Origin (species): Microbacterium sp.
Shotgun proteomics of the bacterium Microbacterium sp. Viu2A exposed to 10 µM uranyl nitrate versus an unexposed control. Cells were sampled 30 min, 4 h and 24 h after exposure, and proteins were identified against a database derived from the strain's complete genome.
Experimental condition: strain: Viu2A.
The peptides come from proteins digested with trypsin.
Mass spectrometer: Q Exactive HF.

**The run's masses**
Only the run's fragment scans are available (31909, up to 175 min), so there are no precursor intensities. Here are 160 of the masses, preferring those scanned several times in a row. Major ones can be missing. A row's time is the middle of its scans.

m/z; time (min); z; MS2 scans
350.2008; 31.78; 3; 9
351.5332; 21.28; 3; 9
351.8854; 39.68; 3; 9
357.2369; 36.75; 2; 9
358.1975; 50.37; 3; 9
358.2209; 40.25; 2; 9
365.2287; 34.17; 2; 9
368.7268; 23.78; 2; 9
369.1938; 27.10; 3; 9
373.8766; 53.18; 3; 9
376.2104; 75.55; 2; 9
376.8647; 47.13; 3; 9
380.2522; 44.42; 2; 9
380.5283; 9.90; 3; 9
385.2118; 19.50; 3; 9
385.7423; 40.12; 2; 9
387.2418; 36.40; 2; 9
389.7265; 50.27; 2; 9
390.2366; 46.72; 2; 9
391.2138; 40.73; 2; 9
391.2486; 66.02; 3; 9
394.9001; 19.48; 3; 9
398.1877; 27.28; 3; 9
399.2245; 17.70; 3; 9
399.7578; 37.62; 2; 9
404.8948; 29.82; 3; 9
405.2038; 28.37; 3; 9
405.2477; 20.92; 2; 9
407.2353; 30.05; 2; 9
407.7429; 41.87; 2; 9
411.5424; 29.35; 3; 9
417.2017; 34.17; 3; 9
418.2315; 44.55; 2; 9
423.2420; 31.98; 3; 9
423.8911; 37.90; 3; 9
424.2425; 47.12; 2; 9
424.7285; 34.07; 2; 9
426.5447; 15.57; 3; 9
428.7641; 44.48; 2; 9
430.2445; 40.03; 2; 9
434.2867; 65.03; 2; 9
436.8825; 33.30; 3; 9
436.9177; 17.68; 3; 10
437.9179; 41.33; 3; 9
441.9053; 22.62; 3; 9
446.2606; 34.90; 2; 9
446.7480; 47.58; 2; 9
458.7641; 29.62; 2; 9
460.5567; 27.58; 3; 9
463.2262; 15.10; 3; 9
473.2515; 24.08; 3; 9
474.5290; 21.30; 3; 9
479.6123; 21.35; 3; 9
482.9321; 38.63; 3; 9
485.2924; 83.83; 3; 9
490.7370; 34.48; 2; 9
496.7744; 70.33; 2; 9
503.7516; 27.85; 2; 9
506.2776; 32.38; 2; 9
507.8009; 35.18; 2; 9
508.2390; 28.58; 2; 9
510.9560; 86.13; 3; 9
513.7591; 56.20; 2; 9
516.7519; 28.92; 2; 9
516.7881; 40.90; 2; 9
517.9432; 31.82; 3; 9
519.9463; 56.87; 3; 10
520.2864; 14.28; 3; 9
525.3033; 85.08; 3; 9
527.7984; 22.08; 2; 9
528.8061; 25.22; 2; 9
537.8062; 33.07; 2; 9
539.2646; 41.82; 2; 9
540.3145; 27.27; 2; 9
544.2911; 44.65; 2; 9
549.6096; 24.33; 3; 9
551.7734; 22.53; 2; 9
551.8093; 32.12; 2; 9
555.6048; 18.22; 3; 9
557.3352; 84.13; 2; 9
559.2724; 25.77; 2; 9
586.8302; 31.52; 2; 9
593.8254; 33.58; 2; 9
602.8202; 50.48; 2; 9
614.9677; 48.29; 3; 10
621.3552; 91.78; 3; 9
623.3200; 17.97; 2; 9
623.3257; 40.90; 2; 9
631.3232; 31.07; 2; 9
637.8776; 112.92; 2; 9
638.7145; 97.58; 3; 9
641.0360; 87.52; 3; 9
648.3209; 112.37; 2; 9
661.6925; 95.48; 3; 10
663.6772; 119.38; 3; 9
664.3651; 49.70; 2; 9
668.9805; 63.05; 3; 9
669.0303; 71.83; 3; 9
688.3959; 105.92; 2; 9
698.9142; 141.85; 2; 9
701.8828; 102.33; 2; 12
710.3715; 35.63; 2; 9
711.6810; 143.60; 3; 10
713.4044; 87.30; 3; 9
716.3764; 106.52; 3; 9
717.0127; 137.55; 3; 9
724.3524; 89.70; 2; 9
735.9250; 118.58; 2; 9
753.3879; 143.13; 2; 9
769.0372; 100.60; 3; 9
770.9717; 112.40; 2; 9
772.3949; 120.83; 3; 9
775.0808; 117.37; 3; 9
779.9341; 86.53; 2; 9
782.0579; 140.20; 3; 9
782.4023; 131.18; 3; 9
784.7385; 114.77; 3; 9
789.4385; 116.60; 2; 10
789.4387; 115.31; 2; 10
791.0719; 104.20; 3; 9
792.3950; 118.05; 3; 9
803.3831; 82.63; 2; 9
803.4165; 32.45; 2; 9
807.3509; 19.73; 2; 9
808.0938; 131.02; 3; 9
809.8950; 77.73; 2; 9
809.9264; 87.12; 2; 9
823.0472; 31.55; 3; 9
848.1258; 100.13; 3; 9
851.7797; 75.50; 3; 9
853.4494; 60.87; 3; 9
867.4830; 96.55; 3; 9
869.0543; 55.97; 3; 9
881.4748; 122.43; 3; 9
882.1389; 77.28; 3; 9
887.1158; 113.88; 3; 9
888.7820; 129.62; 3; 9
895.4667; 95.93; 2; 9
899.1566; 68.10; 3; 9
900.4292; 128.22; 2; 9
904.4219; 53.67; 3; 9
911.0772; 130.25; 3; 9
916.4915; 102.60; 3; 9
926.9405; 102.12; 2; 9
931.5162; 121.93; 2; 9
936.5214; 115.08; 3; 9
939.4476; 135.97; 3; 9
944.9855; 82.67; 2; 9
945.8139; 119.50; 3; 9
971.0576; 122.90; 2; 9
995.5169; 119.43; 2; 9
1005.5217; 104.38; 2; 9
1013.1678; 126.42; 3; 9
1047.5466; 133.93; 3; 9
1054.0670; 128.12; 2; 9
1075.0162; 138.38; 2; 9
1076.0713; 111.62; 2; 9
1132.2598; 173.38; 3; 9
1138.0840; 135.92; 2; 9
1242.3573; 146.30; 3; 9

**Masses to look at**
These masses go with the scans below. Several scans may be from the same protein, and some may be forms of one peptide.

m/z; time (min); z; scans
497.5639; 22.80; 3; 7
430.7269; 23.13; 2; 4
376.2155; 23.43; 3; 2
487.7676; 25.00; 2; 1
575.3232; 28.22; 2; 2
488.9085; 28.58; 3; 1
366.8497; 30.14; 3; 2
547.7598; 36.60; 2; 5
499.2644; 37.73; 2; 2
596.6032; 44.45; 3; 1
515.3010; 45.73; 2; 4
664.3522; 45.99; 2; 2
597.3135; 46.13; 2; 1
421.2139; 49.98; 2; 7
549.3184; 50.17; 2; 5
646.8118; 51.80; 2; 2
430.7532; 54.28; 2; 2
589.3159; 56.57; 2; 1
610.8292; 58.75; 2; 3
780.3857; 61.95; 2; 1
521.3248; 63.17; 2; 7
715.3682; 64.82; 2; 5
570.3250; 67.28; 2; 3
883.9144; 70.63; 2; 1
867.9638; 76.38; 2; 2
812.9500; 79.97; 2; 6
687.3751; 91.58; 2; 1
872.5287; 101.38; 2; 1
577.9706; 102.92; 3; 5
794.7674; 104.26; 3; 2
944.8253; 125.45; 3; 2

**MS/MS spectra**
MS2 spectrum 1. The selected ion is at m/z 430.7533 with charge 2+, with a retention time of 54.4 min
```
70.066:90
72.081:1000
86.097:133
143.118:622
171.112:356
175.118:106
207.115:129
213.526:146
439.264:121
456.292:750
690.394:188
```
Candidates, best first: {"VASFPAIR": "probable, 90%"}
What each peak is:
- 72.081: immonium V
- 456.292: y4
- 143.118: a2
- 171.112: b2
- 690.394: y6
- 86.097: immonium L/I
- 439.264: y4-NH3
- 175.118: y1
- 70.066: immonium P

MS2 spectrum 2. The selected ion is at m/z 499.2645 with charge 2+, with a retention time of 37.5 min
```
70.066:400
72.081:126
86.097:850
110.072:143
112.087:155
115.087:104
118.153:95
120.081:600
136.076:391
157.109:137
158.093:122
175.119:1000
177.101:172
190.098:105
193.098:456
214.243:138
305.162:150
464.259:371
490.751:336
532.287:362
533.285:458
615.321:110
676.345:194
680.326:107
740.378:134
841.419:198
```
Candidates, best first: {"RTFEAAFR": "secure, 99%"}
What each peak is:
- 175.119: y1
- 120.081: immonium F
- 464.259: y4
- 490.751: p-NH3^2
- 841.419: y7
- 676.345: b6
- 112.087: immonium R-NH3
- 305.162: y2-NH3
- 157.109: y1-H2O
- 740.378: y6
- 158.093: y1-NH3

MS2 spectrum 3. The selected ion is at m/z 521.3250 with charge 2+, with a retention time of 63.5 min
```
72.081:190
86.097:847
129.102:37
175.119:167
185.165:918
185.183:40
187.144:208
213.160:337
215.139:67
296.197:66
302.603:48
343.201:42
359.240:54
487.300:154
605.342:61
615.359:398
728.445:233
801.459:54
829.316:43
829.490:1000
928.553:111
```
Candidates, best first: {"IVTLQQALR": "secure, 99%"}
What each peak is:
- 829.490: y7
- 185.165: a2
- 86.097: immonium L/I
- 615.359: y5
- 213.160: b2
- 728.445: y6
- 187.144: internal-TL-CO
- 72.081: immonium V
- 175.119: y1
- 487.300: y4
- 928.553: y8
- 215.139: internal-TL
- 296.197: b3-H2O
- 359.240: y3
- 343.201: internal-TLQ

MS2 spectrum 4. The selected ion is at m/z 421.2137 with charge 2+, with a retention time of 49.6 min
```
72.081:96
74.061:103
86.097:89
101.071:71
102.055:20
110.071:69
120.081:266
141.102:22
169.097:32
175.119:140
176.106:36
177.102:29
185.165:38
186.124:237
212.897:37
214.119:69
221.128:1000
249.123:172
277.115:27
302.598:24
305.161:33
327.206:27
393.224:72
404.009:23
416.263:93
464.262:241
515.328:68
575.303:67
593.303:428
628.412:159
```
Candidates, best first: {"TFEAAFR": "secure, 98%"}
What each peak is:
- 221.128: a2
- 593.303: y5
- 120.081: immonium F
- 464.262: y4
- 249.123: b2
- 175.119: y1
- 74.061: a1
- 393.224: y3
- 305.161: y2-NH3
- 277.115: internal-FE
- 102.055: immonium E

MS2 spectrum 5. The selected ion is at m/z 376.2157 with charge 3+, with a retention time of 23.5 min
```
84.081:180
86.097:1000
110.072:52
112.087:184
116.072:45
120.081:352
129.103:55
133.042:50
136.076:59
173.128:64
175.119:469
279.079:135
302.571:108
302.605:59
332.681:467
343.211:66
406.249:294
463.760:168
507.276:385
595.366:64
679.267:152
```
Candidates, best first: {"LSDAQLRPAR": "secure, 99%"}
What each peak is:
- 86.097: immonium L/I
- 175.119: y1
- 507.276: y9^2
- 406.249: y7^2
- 112.087: immonium R-NH3
- 463.760: y8^2
- 343.211: y3
- 173.128: a2
- 595.366: y5-NH3

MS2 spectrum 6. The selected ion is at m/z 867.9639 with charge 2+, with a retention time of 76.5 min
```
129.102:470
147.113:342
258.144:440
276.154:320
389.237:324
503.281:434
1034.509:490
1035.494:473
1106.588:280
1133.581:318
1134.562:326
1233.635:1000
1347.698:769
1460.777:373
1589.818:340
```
Candidates, best first: {"NPFRVEYQVVNLEK": "probable, 90%"}
What each peak is:
- 1034.509: b8
- 129.102: y1-H2O
- 258.144: y2-H2O
- 503.281: y4
- 147.113: y1
- 389.237: y3
- 276.154: y2
- 1133.581: b9

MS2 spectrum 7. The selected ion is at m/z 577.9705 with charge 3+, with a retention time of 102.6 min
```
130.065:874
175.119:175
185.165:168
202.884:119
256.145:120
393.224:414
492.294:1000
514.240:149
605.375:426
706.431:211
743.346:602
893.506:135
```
Candidates, best first: {"TGAHFTAGPWTLVFAR": "probable, 90%"}
What each peak is:
- 492.294: y4
- 743.346: b8
- 605.375: y5
- 393.224: y3
- 706.431: y6
- 175.119: y1
- 514.240: b5

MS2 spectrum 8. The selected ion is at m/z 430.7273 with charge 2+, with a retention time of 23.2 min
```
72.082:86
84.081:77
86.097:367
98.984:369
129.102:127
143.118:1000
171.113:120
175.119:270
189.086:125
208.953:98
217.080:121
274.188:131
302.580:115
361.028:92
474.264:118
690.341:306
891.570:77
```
Candidates, best first: {"GISEAEVR": "secure, 98%"}
What each peak is:
- 143.118: a2
- 86.097: immonium L/I
- 690.341: y6
- 175.119: y1
- 274.188: y2
- 189.086: internal-SE-CO
- 217.080: internal-SE
- 171.113: b2
- 474.264: y4
- 72.082: immonium V

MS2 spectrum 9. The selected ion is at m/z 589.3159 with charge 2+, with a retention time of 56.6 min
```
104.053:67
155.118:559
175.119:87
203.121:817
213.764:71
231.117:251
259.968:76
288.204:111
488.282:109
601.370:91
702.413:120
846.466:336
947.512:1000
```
Candidates, best first: {"VMTGSTIAELR": "secure, 99%"}
What each peak is:
- 947.512: y9
- 203.121: a2
- 846.466: y8
- 231.117: b2
- 702.413: y6
- 288.204: y2
- 488.282: y4
- 601.370: y5
- 175.119: y1
- 104.053: immonium M

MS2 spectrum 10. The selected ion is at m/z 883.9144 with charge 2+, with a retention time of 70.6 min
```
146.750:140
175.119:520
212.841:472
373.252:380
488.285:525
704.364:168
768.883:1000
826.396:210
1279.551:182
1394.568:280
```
Candidates, best first: {"DDERTEFALSDDVVR": "probable, 90%"}
What each peak is:
- 768.883: y13^2
- 488.285: y4
- 175.119: y1
- 373.252: y3
- 1394.568: b12
- 826.396: y14^2
- 1279.551: b11
- 704.364: y12^2

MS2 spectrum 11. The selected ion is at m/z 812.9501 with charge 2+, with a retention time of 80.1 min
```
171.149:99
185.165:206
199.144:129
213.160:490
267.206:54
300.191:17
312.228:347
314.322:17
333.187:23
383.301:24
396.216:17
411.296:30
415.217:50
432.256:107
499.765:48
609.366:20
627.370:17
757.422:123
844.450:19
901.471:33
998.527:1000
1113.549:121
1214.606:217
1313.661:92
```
Candidates, best first: {"IVVVTDPGSPLDVSAR": "secure, 99%"}
What each peak is:
- 998.527: y10
- 213.160: b2
- 312.228: b3
- 1214.606: y12
- 185.165: a2
- 199.144: internal-VV
- 757.422: y7
- 1113.549: y11
- 432.256: y4
- 171.149: internal-VV-CO
- 1313.661: y13
- 415.217: internal-VVTD
- 499.765: y10^2
- 901.471: y9
- 411.296: b4
- 383.301: a4
- 333.187: y3
- 609.366: b6-H2O
- 844.450: y8
- 300.191: internal-VVT
- 627.370: b6

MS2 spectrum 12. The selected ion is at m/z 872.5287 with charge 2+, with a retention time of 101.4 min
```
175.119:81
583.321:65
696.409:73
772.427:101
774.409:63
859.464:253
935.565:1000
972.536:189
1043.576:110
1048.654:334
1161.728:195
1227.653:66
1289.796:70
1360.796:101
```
Candidates, best first: {"LGGGVAQILPSPVVPIAR": "probable, 90%"}
What each peak is:
- 935.565: y9
- 1048.654: y10
- 1161.728: y11
- 175.119: y1
- 696.409: b8
- 1289.796: y12
- 583.321: b7

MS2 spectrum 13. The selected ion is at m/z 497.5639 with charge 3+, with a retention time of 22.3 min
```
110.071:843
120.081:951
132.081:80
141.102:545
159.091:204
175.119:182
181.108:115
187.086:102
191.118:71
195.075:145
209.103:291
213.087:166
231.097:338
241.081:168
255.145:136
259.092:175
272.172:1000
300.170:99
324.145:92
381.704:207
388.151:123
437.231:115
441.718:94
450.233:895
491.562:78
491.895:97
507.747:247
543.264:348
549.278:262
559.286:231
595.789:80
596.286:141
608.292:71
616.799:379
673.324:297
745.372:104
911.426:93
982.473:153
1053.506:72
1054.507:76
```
Candidates, best first: {"EEFADHGRPYGGR": "secure, 99%"}
What each peak is:
- 120.081: immonium F
- 450.233: y8^2
- 110.071: immonium H
- 616.799: y11^2
- 543.264: y10^2
- 231.097: a2
- 549.278: y5
- 507.747: y9^2
- 381.704: y7^2
- 175.119: y1
- 259.092: b2
- 241.081: b2-H2O
- 388.151: b3-H2O
- 745.372: y7-NH3
- 491.895: p-H2O^3 13C
- 441.718: y8-NH3^2
- 491.562: p-H2O^3
- 608.292: y11-NH3^2
Another precursor seems to contribute: LWHAATHNGTEPR, charge 3, m/z 497.25; its peaks: y2 272.172, b2 300.170, b3 437.231, y5 559.286, y6 673.324, y8 911.426, y9 982.473, y10 1053.506

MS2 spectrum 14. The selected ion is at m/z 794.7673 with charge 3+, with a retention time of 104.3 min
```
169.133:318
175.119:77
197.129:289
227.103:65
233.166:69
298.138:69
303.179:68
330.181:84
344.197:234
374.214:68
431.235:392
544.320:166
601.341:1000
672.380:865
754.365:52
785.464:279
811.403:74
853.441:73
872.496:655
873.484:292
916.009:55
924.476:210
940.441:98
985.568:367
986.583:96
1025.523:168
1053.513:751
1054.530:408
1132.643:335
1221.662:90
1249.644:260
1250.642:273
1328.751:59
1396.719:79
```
Candidates, best first: unknown
Part of the spectrum fits: IPREEEVAEPVFISIAGLGAQR, charge 3, m/z 794.43; its peaks: y1 175.119, y2 303.179, y3 374.214, y4 431.235, y5 544.320, y6 601.341, y7 672.380, y8 785.464, b7 853.441, y9 872.496, b8 924.476, y11 1132.643, b11 1249.644, b12 1396.719

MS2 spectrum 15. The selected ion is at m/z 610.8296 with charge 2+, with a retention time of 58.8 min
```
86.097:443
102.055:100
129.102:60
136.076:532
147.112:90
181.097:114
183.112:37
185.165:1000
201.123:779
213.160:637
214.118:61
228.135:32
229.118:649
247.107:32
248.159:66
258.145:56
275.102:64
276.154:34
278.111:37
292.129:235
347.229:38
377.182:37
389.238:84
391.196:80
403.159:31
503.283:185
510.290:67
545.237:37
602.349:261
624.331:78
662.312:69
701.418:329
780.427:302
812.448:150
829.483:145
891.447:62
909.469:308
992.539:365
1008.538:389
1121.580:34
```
Compared with scan 6, the neutral mass is about 514.27 Da lighter. Recurring here: that scan's y1, y2, y3 and y4.
Candidates, best first: {"VEYQVVNLEK": "secure, 99%"}
What each peak is:
- 201.123: a2
- 229.118: b2
- 136.076: immonium Y
- 86.097: immonium L/I
- 992.539: y8
- 701.418: y6
- 602.349: y5
- 292.129: internal-YQ
- 503.283: y4
- 812.448: y7-NH3
- 829.483: y7
- 102.055: immonium E
- 147.112: y1
- 389.238: y3
- 391.196: internal-YQV
- 214.118: internal-VN
- 129.102: y1-H2O
- 258.145: y2-H2O
- 1121.580: y9
- 276.154: y2
- 228.135: internal-QV
Another precursor seems to contribute: VIVEGVNYVTK, charge 2, m/z 610.85; its peaks: b2 213.160, y2 248.159, y3 347.229, y4 510.290, y5 624.331, y7 780.427, y8 909.469, y9 1008.538

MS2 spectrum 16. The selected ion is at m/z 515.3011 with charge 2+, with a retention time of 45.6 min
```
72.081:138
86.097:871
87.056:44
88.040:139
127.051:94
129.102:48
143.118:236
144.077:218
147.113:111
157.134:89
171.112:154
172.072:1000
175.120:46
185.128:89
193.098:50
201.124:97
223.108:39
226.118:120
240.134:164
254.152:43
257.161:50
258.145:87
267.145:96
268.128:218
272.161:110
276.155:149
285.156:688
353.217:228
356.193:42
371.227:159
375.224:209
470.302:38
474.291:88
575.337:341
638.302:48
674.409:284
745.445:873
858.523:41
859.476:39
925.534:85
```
Candidates, best first: {"NGIAVTVVEK": "secure, 99%"}
What each peak is:
- 172.072: b2
- 745.445: y7
- 86.097: immonium L/I
- 285.156: b3
- 575.337: y5
- 674.409: y6
- 143.118: internal-GI-CO
- 144.077: a2
- 268.128: b3-NH3
- 375.224: y3
- 371.227: internal-AVTV
- 171.112: internal-GI
- 276.155: y2
- 72.081: immonium V
- 147.113: y1
- 272.161: internal-AVT
- 201.124: internal-VT
- 267.145: b3-H2O
- 185.128: internal-IA
- 157.134: internal-IA-CO
- 474.291: y4
- 258.145: y2-H2O
- 257.161: a3
- 129.102: y1-H2O
- 87.056: a1
- 254.152: internal-AVT-H2O
- 356.193: b4
- 858.523: y8

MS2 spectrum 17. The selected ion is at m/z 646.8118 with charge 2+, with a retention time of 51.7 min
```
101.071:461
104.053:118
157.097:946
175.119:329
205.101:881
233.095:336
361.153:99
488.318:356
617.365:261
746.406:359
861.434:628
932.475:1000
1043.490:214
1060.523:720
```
Candidates, best first: {"TMQADEESIIR": "secure, 99%"}
What each peak is:
- 932.475: y8
- 205.101: a2
- 1060.523: y9
- 861.434: y7
- 101.071: immonium Q
- 746.406: y6
- 488.318: y4
- 233.095: b2
- 175.119: y1
- 617.365: y5
- 1043.490: y9-NH3
- 104.053: immonium M
- 361.153: b3

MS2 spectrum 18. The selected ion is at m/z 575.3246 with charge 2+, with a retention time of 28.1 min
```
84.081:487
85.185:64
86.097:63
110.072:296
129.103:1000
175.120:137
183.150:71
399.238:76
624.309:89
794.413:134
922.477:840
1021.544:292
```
Candidates, best first: {"KVGAAVFTSNR": "secure, 99%"}
What each peak is:
- 922.477: y9
- 84.081: immonium K-NH3
- 1021.544: y10
- 175.120: y1
- 794.413: y7
- 624.309: y5

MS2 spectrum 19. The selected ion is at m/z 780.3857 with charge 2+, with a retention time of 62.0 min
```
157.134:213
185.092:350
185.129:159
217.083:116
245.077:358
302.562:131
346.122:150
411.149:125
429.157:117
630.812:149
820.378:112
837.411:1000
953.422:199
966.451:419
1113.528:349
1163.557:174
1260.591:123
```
Candidates, best first: {"AIDPPISIQDSM[Oxidation]EK": "probable, 90%"}
What each peak is:
- 157.134: a2
- 953.422: y8
- 1163.557: y10
- 185.129: b2
- 630.812: y11^2
- 1260.591: y11

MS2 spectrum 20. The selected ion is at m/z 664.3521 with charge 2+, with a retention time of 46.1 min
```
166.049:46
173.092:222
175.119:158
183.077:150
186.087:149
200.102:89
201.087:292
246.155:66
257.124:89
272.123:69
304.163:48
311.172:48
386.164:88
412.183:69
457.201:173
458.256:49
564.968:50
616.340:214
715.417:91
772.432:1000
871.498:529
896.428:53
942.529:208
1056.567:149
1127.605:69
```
Candidates, best first: {"AEANAVGVAQIER": "secure, 99%"}
What each peak is:
- 772.432: y7
- 871.498: y8
- 201.087: b2
- 173.092: a2
- 616.340: y5
- 942.529: y9
- 457.201: b5
- 175.119: y1
- 183.077: b2-H2O
- 186.087: internal-AN
- 1056.567: y10
- 715.417: y6
- 257.124: internal-ANA
- 200.102: internal-AQ
- 386.164: b4
- 272.123: b3
- 1127.605: y11
- 304.163: y2

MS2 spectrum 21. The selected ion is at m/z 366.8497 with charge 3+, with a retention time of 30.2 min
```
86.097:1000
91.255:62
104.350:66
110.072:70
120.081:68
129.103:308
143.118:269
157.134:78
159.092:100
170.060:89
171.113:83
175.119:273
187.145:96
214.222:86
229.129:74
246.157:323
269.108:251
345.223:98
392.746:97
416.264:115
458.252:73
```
Candidates, best first: {"MHEGLDAVAR": "secure, 99%"}
What each peak is:
- 86.097: immonium L/I
- 246.157: y2
- 175.119: y1
- 143.118: internal-GL-CO
- 269.108: b2
- 416.264: y4
- 345.223: y3
- 171.113: internal-GL
- 229.129: y2-NH3
- 110.072: immonium H

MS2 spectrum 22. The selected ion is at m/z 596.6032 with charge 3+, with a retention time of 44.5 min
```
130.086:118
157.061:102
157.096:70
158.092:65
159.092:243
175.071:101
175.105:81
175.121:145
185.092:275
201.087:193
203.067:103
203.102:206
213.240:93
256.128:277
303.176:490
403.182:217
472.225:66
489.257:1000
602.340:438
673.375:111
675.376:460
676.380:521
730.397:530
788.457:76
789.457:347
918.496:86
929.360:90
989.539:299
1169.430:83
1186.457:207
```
Candidates, best first: {"SDSTHEGTNEGALWGAR": "secure, 99%"}
What each peak is:
- 489.257: y4
- 730.397: y7
- 303.176: y3
- 602.340: y5
- 159.092: immonium W
- 1186.457: b12
- 175.121: y1
- 673.375: y6
- 203.067: b2
- 175.071: a2
- 929.360: b9
- 1169.430: b12-NH3
- 472.225: y4-NH3
- 158.092: y1-NH3

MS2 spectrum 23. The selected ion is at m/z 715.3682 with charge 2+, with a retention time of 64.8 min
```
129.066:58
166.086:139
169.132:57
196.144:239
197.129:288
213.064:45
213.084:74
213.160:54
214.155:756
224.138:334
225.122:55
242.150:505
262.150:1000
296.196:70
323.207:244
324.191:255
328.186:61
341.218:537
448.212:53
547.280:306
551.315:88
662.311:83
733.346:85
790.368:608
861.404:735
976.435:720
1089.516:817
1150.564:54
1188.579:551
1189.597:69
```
Candidates, best first: {"QLVLDAGADVADSR": "secure, 99%"}
What each peak is:
- 262.150: y2
- 1089.516: y11
- 214.155: a2
- 861.404: y9
- 976.435: y10
- 790.368: y8
- 1188.579: y12
- 341.218: b3
- 242.150: b2
- 224.138: b2-H2O
- 547.280: y5
- 324.191: b3-NH3
- 323.207: b3-H2O
- 551.315: b5-H2O
- 733.346: y7
- 662.311: y6
- 328.186: internal-VLD
- 129.066: internal-AG
- 225.122: b2-NH3
- 213.160: internal-LV
- 1150.564: b12-H2O
- 448.212: y4

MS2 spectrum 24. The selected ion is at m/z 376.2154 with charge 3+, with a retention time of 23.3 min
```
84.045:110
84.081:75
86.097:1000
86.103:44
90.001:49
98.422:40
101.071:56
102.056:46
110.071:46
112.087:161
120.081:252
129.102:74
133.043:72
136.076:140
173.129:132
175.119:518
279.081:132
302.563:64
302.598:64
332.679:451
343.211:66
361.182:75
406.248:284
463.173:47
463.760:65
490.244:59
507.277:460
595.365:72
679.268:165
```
The same precursor as scan 5 and at about the same time. Recurring here: scan 5's y1, y3, y7^2, y8^2 and y9^2.
Candidates, best first: {"LSDAQLRPAR": "secure, 99%"}
What each peak is:
- 86.097: immonium L/I
- 175.119: y1
- 507.277: y9^2
- 406.248: y7^2
- 112.087: immonium R-NH3
- 173.129: a2
- 84.045: immonium Q-NH3
- 595.365: y5-NH3
- 343.211: y3
- 463.760: y8^2
- 101.071: immonium Q

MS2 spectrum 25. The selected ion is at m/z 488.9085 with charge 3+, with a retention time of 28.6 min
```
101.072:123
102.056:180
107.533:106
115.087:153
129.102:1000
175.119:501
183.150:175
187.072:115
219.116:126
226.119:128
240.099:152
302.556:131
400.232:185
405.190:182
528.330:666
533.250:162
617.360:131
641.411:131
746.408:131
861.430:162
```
Against scan 17, the neutral mass is about 172.09 Da heavier. Shared peaks include scan 17's y1, y5, y6 and y7. Shifted by that mass: scan 17's b2 to 405.190 (b3 here), b3 to 533.250 (b4 here).
Candidates, best first: {"RTM[Oxidation]QADEESIIR": "secure, 99%"}
What each peak is:
- 175.119: y1
- 405.190: b3
- 102.056: immonium E
- 861.430: y7
- 533.250: b4
- 617.360: y5
- 746.408: y6
- 101.072: immonium Q

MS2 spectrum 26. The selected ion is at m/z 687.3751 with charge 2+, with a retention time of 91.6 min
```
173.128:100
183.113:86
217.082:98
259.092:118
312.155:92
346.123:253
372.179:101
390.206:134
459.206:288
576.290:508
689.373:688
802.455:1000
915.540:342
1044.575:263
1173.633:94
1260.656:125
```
Candidates, best first: {"LSEEIILWNTR": "secure, 99%"}
What each peak is:
- 802.455: y6
- 689.373: y5
- 576.290: y4
- 915.540: y7
- 459.206: b4
- 1044.575: y8
- 346.123: internal-SEE
- 390.206: y3
- 1260.656: y10
- 259.092: internal-EE
- 372.179: internal-EEI
- 173.128: a2
- 217.082: internal-SE
- 1173.633: y9
- 312.155: b3-H2O
- 183.113: b2-H2O

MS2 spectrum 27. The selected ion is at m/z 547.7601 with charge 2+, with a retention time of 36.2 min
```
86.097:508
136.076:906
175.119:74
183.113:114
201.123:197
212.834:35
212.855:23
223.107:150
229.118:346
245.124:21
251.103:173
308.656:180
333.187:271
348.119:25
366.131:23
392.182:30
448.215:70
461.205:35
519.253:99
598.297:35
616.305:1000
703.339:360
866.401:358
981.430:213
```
Candidates, best first: {"LDYSPADASR": "secure, 99%"}
What each peak is:
- 616.305: y6
- 136.076: immonium Y
- 86.097: immonium L/I
- 703.339: y7
- 866.401: y8
- 229.118: b2
- 333.187: y3
- 981.430: y9
- 201.123: a2
- 308.656: y6^2
- 251.103: internal-YS
- 223.107: internal-YS-CO
- 519.253: y5
- 175.119: y1
- 448.215: y4
- 598.297: y6-H2O
- 461.205: b4-H2O
- 392.182: b3
- 348.119: internal-DYS-H2O
- 366.131: internal-DYS
- 245.124: y2-NH3

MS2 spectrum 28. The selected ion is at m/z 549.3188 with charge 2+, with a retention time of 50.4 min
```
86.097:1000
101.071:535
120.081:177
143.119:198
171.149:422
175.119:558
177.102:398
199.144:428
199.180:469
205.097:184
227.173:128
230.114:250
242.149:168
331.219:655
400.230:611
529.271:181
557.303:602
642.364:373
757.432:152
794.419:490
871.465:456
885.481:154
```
Candidates, best first: {"LLTQIEPGAR": "secure, 99%"}
What each peak is:
- 86.097: immonium L/I
- 400.230: y4
- 175.119: y1
- 101.071: immonium Q
- 199.180: a2
- 871.465: y8
- 642.364: y6
- 230.114: internal-TQ
- 529.271: y5
- 242.149: internal-QI
- 227.173: b2

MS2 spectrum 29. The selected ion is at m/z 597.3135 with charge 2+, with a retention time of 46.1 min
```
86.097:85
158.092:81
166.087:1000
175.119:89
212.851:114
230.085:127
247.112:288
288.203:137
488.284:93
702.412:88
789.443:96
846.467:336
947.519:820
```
Against scan 9, the neutral mass is about 16.00 Da heavier. Shared peaks include scan 9's y1, y2, y4, y6, y8 and y9. Shifted by that mass: that scan's b2 to 247.112.
Candidates, best first: {"VM[Oxidation]TGSTIAELR": "secure, 99%"}
What each peak is:
- 947.519: y9
- 846.467: y8
- 247.112: b2
- 288.203: y2
- 789.443: y7
- 488.284: y4
- 175.119: y1
- 702.412: y6
- 86.097: immonium L/I
- 158.092: y1-NH3

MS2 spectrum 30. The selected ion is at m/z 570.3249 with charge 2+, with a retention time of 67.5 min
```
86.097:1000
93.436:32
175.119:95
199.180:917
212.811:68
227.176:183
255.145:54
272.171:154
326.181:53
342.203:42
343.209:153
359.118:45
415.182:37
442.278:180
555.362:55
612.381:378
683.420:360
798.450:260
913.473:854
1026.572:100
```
Candidates, best first: {"LLDDAGLVAPR": "secure, 99%"}
What each peak is:
- 86.097: immonium L/I
- 199.180: a2
- 913.473: y9
- 612.381: y6
- 683.420: y7
- 798.450: y8
- 227.176: b2
- 442.278: y4
- 272.171: y2
- 343.209: y3
- 175.119: y1
- 555.362: y5
- 255.145: y2-NH3
- 326.181: y3-NH3
- 359.118: internal-DDAG
- 342.203: b3
- 415.182: internal-LDDA

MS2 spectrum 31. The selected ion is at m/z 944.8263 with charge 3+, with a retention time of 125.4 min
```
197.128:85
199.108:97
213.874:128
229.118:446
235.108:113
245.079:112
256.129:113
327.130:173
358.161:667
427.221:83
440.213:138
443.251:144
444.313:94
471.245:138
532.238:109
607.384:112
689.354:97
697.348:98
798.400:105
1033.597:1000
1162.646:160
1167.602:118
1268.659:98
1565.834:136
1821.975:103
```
Candidates, best first: {"LDEIPNDITGVTPASFEPTLDYVVVK": "probable, 90%"}
What each peak is:
- 1033.597: y9
- 358.161: b3
- 229.118: b2
- 327.130: internal-PND
- 1162.646: y10
- 443.251: a4
- 440.213: internal-IPND
- 471.245: b4
- 1167.602: b11
- 235.108: internal-SF
- 256.129: internal-PAS
- 245.079: internal-DE
- 607.384: y5
- 1821.975: y17
- 1268.659: b12
- 199.108: internal-TP
- 689.354: internal-PTLDYV
- 444.313: y4
- 427.221: internal-PTLD

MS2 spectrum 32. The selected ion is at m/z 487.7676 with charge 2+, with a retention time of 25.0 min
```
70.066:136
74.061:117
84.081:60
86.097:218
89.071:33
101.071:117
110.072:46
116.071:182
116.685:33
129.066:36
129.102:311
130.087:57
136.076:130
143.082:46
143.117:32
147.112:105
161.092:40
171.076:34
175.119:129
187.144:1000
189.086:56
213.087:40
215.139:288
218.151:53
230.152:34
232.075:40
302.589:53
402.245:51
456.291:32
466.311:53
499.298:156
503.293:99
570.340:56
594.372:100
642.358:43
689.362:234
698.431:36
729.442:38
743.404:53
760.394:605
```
Candidates, best first: {"TLAGETGAVR": "secure, 99%"}
What each peak is:
- 187.144: a2
- 760.394: y8
- 215.139: b2
- 689.362: y7
- 86.097: immonium L/I
- 175.119: y1
- 74.061: a1
- 101.071: internal-AG-CO
- 503.293: y5
- 402.245: y4
- 129.066: internal-AG

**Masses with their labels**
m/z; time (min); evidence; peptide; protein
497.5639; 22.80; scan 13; EEFADHGRPYGGR; FHA domain-containing protein (A0AAJ5VA24)
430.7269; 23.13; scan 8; GISEAEVR; carB
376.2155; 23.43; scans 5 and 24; LSDAQLRPAR; Type III polyketide synthase (A0AAD3X665)
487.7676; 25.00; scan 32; TLAGETGAVR; trpD
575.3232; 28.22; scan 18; KVGAAVFTSNR; argJ
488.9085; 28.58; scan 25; RTM[Oxidation]QADEESIIR; Response regulator transcription factor (A0ACD4B3V8)
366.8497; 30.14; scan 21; MHEGLDAVAR; argH
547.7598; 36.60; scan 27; LDYSPADASR; pepA
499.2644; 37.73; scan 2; RTFEAAFR; pgi
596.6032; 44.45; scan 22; SDSTHEGTNEGALWGAR; argH
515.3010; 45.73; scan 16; NGIAVTVVEK; carB
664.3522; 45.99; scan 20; AEANAVGVAQIER; trpD
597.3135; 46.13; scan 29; VM[Oxidation]TGSTIAELR; carB
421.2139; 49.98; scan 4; TFEAAFR; pgi
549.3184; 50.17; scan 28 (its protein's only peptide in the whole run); LLTQIEPGAR; Alpha/beta fold hydrolase (A0AAJ5VE62) (rests on one peptide)
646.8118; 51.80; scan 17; TMQADEESIIR; Response regulator transcription factor (A0ACD4B3V8)
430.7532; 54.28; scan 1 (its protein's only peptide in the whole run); VASFPAIR; DUF3817 domain-containing protein (A0AAJ6AQA3) (rests on one peptide)
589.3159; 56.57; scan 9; VMTGSTIAELR; carB
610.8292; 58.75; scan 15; VEYQVVNLEK; rplO
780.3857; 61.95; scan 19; AIDPPISIQDSM[Oxidation]EK; Paraslipin (A0A4Y4B724)
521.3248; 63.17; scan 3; IVTLQQALR; carB
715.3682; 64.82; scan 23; QLVLDAGADVADSR; carB
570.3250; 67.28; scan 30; LLDDAGLVAPR; carB
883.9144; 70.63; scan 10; DDERTEFALSDDVVR; FHA domain-containing protein (A0AAJ5VA24)
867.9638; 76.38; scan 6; NPFRVEYQVVNLEK; rplO
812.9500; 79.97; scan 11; IVVVTDPGSPLDVSAR; pgi
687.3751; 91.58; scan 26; LSEEIILWNTR; argH
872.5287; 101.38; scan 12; LGGGVAQILPSPVVPIAR; L-glutamate gamma-semialdehyde dehydrogenase (A0A4Y4B6J0)
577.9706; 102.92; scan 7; TGAHFTAGPWTLVFAR; FHA domain-containing protein (A0AAJ5VA24)
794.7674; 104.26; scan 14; unknown; -
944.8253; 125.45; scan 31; LDEIPNDITGVTPASFEPTLDYVVVK; carB

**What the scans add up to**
- Scans 2, 4 and 11: 3 peptides of Glucose-6-phosphate isomerase (pgi, A0A4Y4BCR0, Microbacterium maritypicum). These scans cover residues 146-153 and 163-178 of its 535 residues.
- Scans 3, 8, 9, 16, 23, 29, 30 and 31: 7 peptides of Carbamoyl phosphate synthase large chain (carB, A0AAJ5VEA5, Microbacterium maritypicum). These scans cover residues 134-147, 332-357, 432-440, 501-508, 678-688, 868-878 and 998-1007 of its 1095 residues.
- Scans 6 and 15: 2 peptides of 50S ribosomal protein L15 (rplO, A0ACD4B4E9, Microbacterium maritypicum). These scans cover residues 135-148 of its 211 residues.
- Scans 7, 10 and 13: 3 peptides of FHA domain-containing protein (PWF71_14210, A0AAJ5VA24, Microbacterium maritypicum). These scans cover residues 35-49 and 108-136 of its 159 residues.
- Scans 17 and 25: 2 peptides of Response regulator transcription factor (NMQ05_13535, A0ACD4B3V8, Microbacterium maritypicum). These scans cover residues 121-132 of its 230 residues.
- Scans 20 and 32: 2 peptides of Anthranilate phosphoribosyltransferase (trpD, A0AAD3X5Z5, Microbacterium maritypicum). These scans cover residues 191-203 and 281-290 of its 356 residues.
- Scans 21, 22 and 26: 3 peptides of Argininosuccinate lyase (argH, A0A4Y4B697, Microbacterium maritypicum). These scans cover residues 2-18, 69-78 and 263-273 of its 476 residues.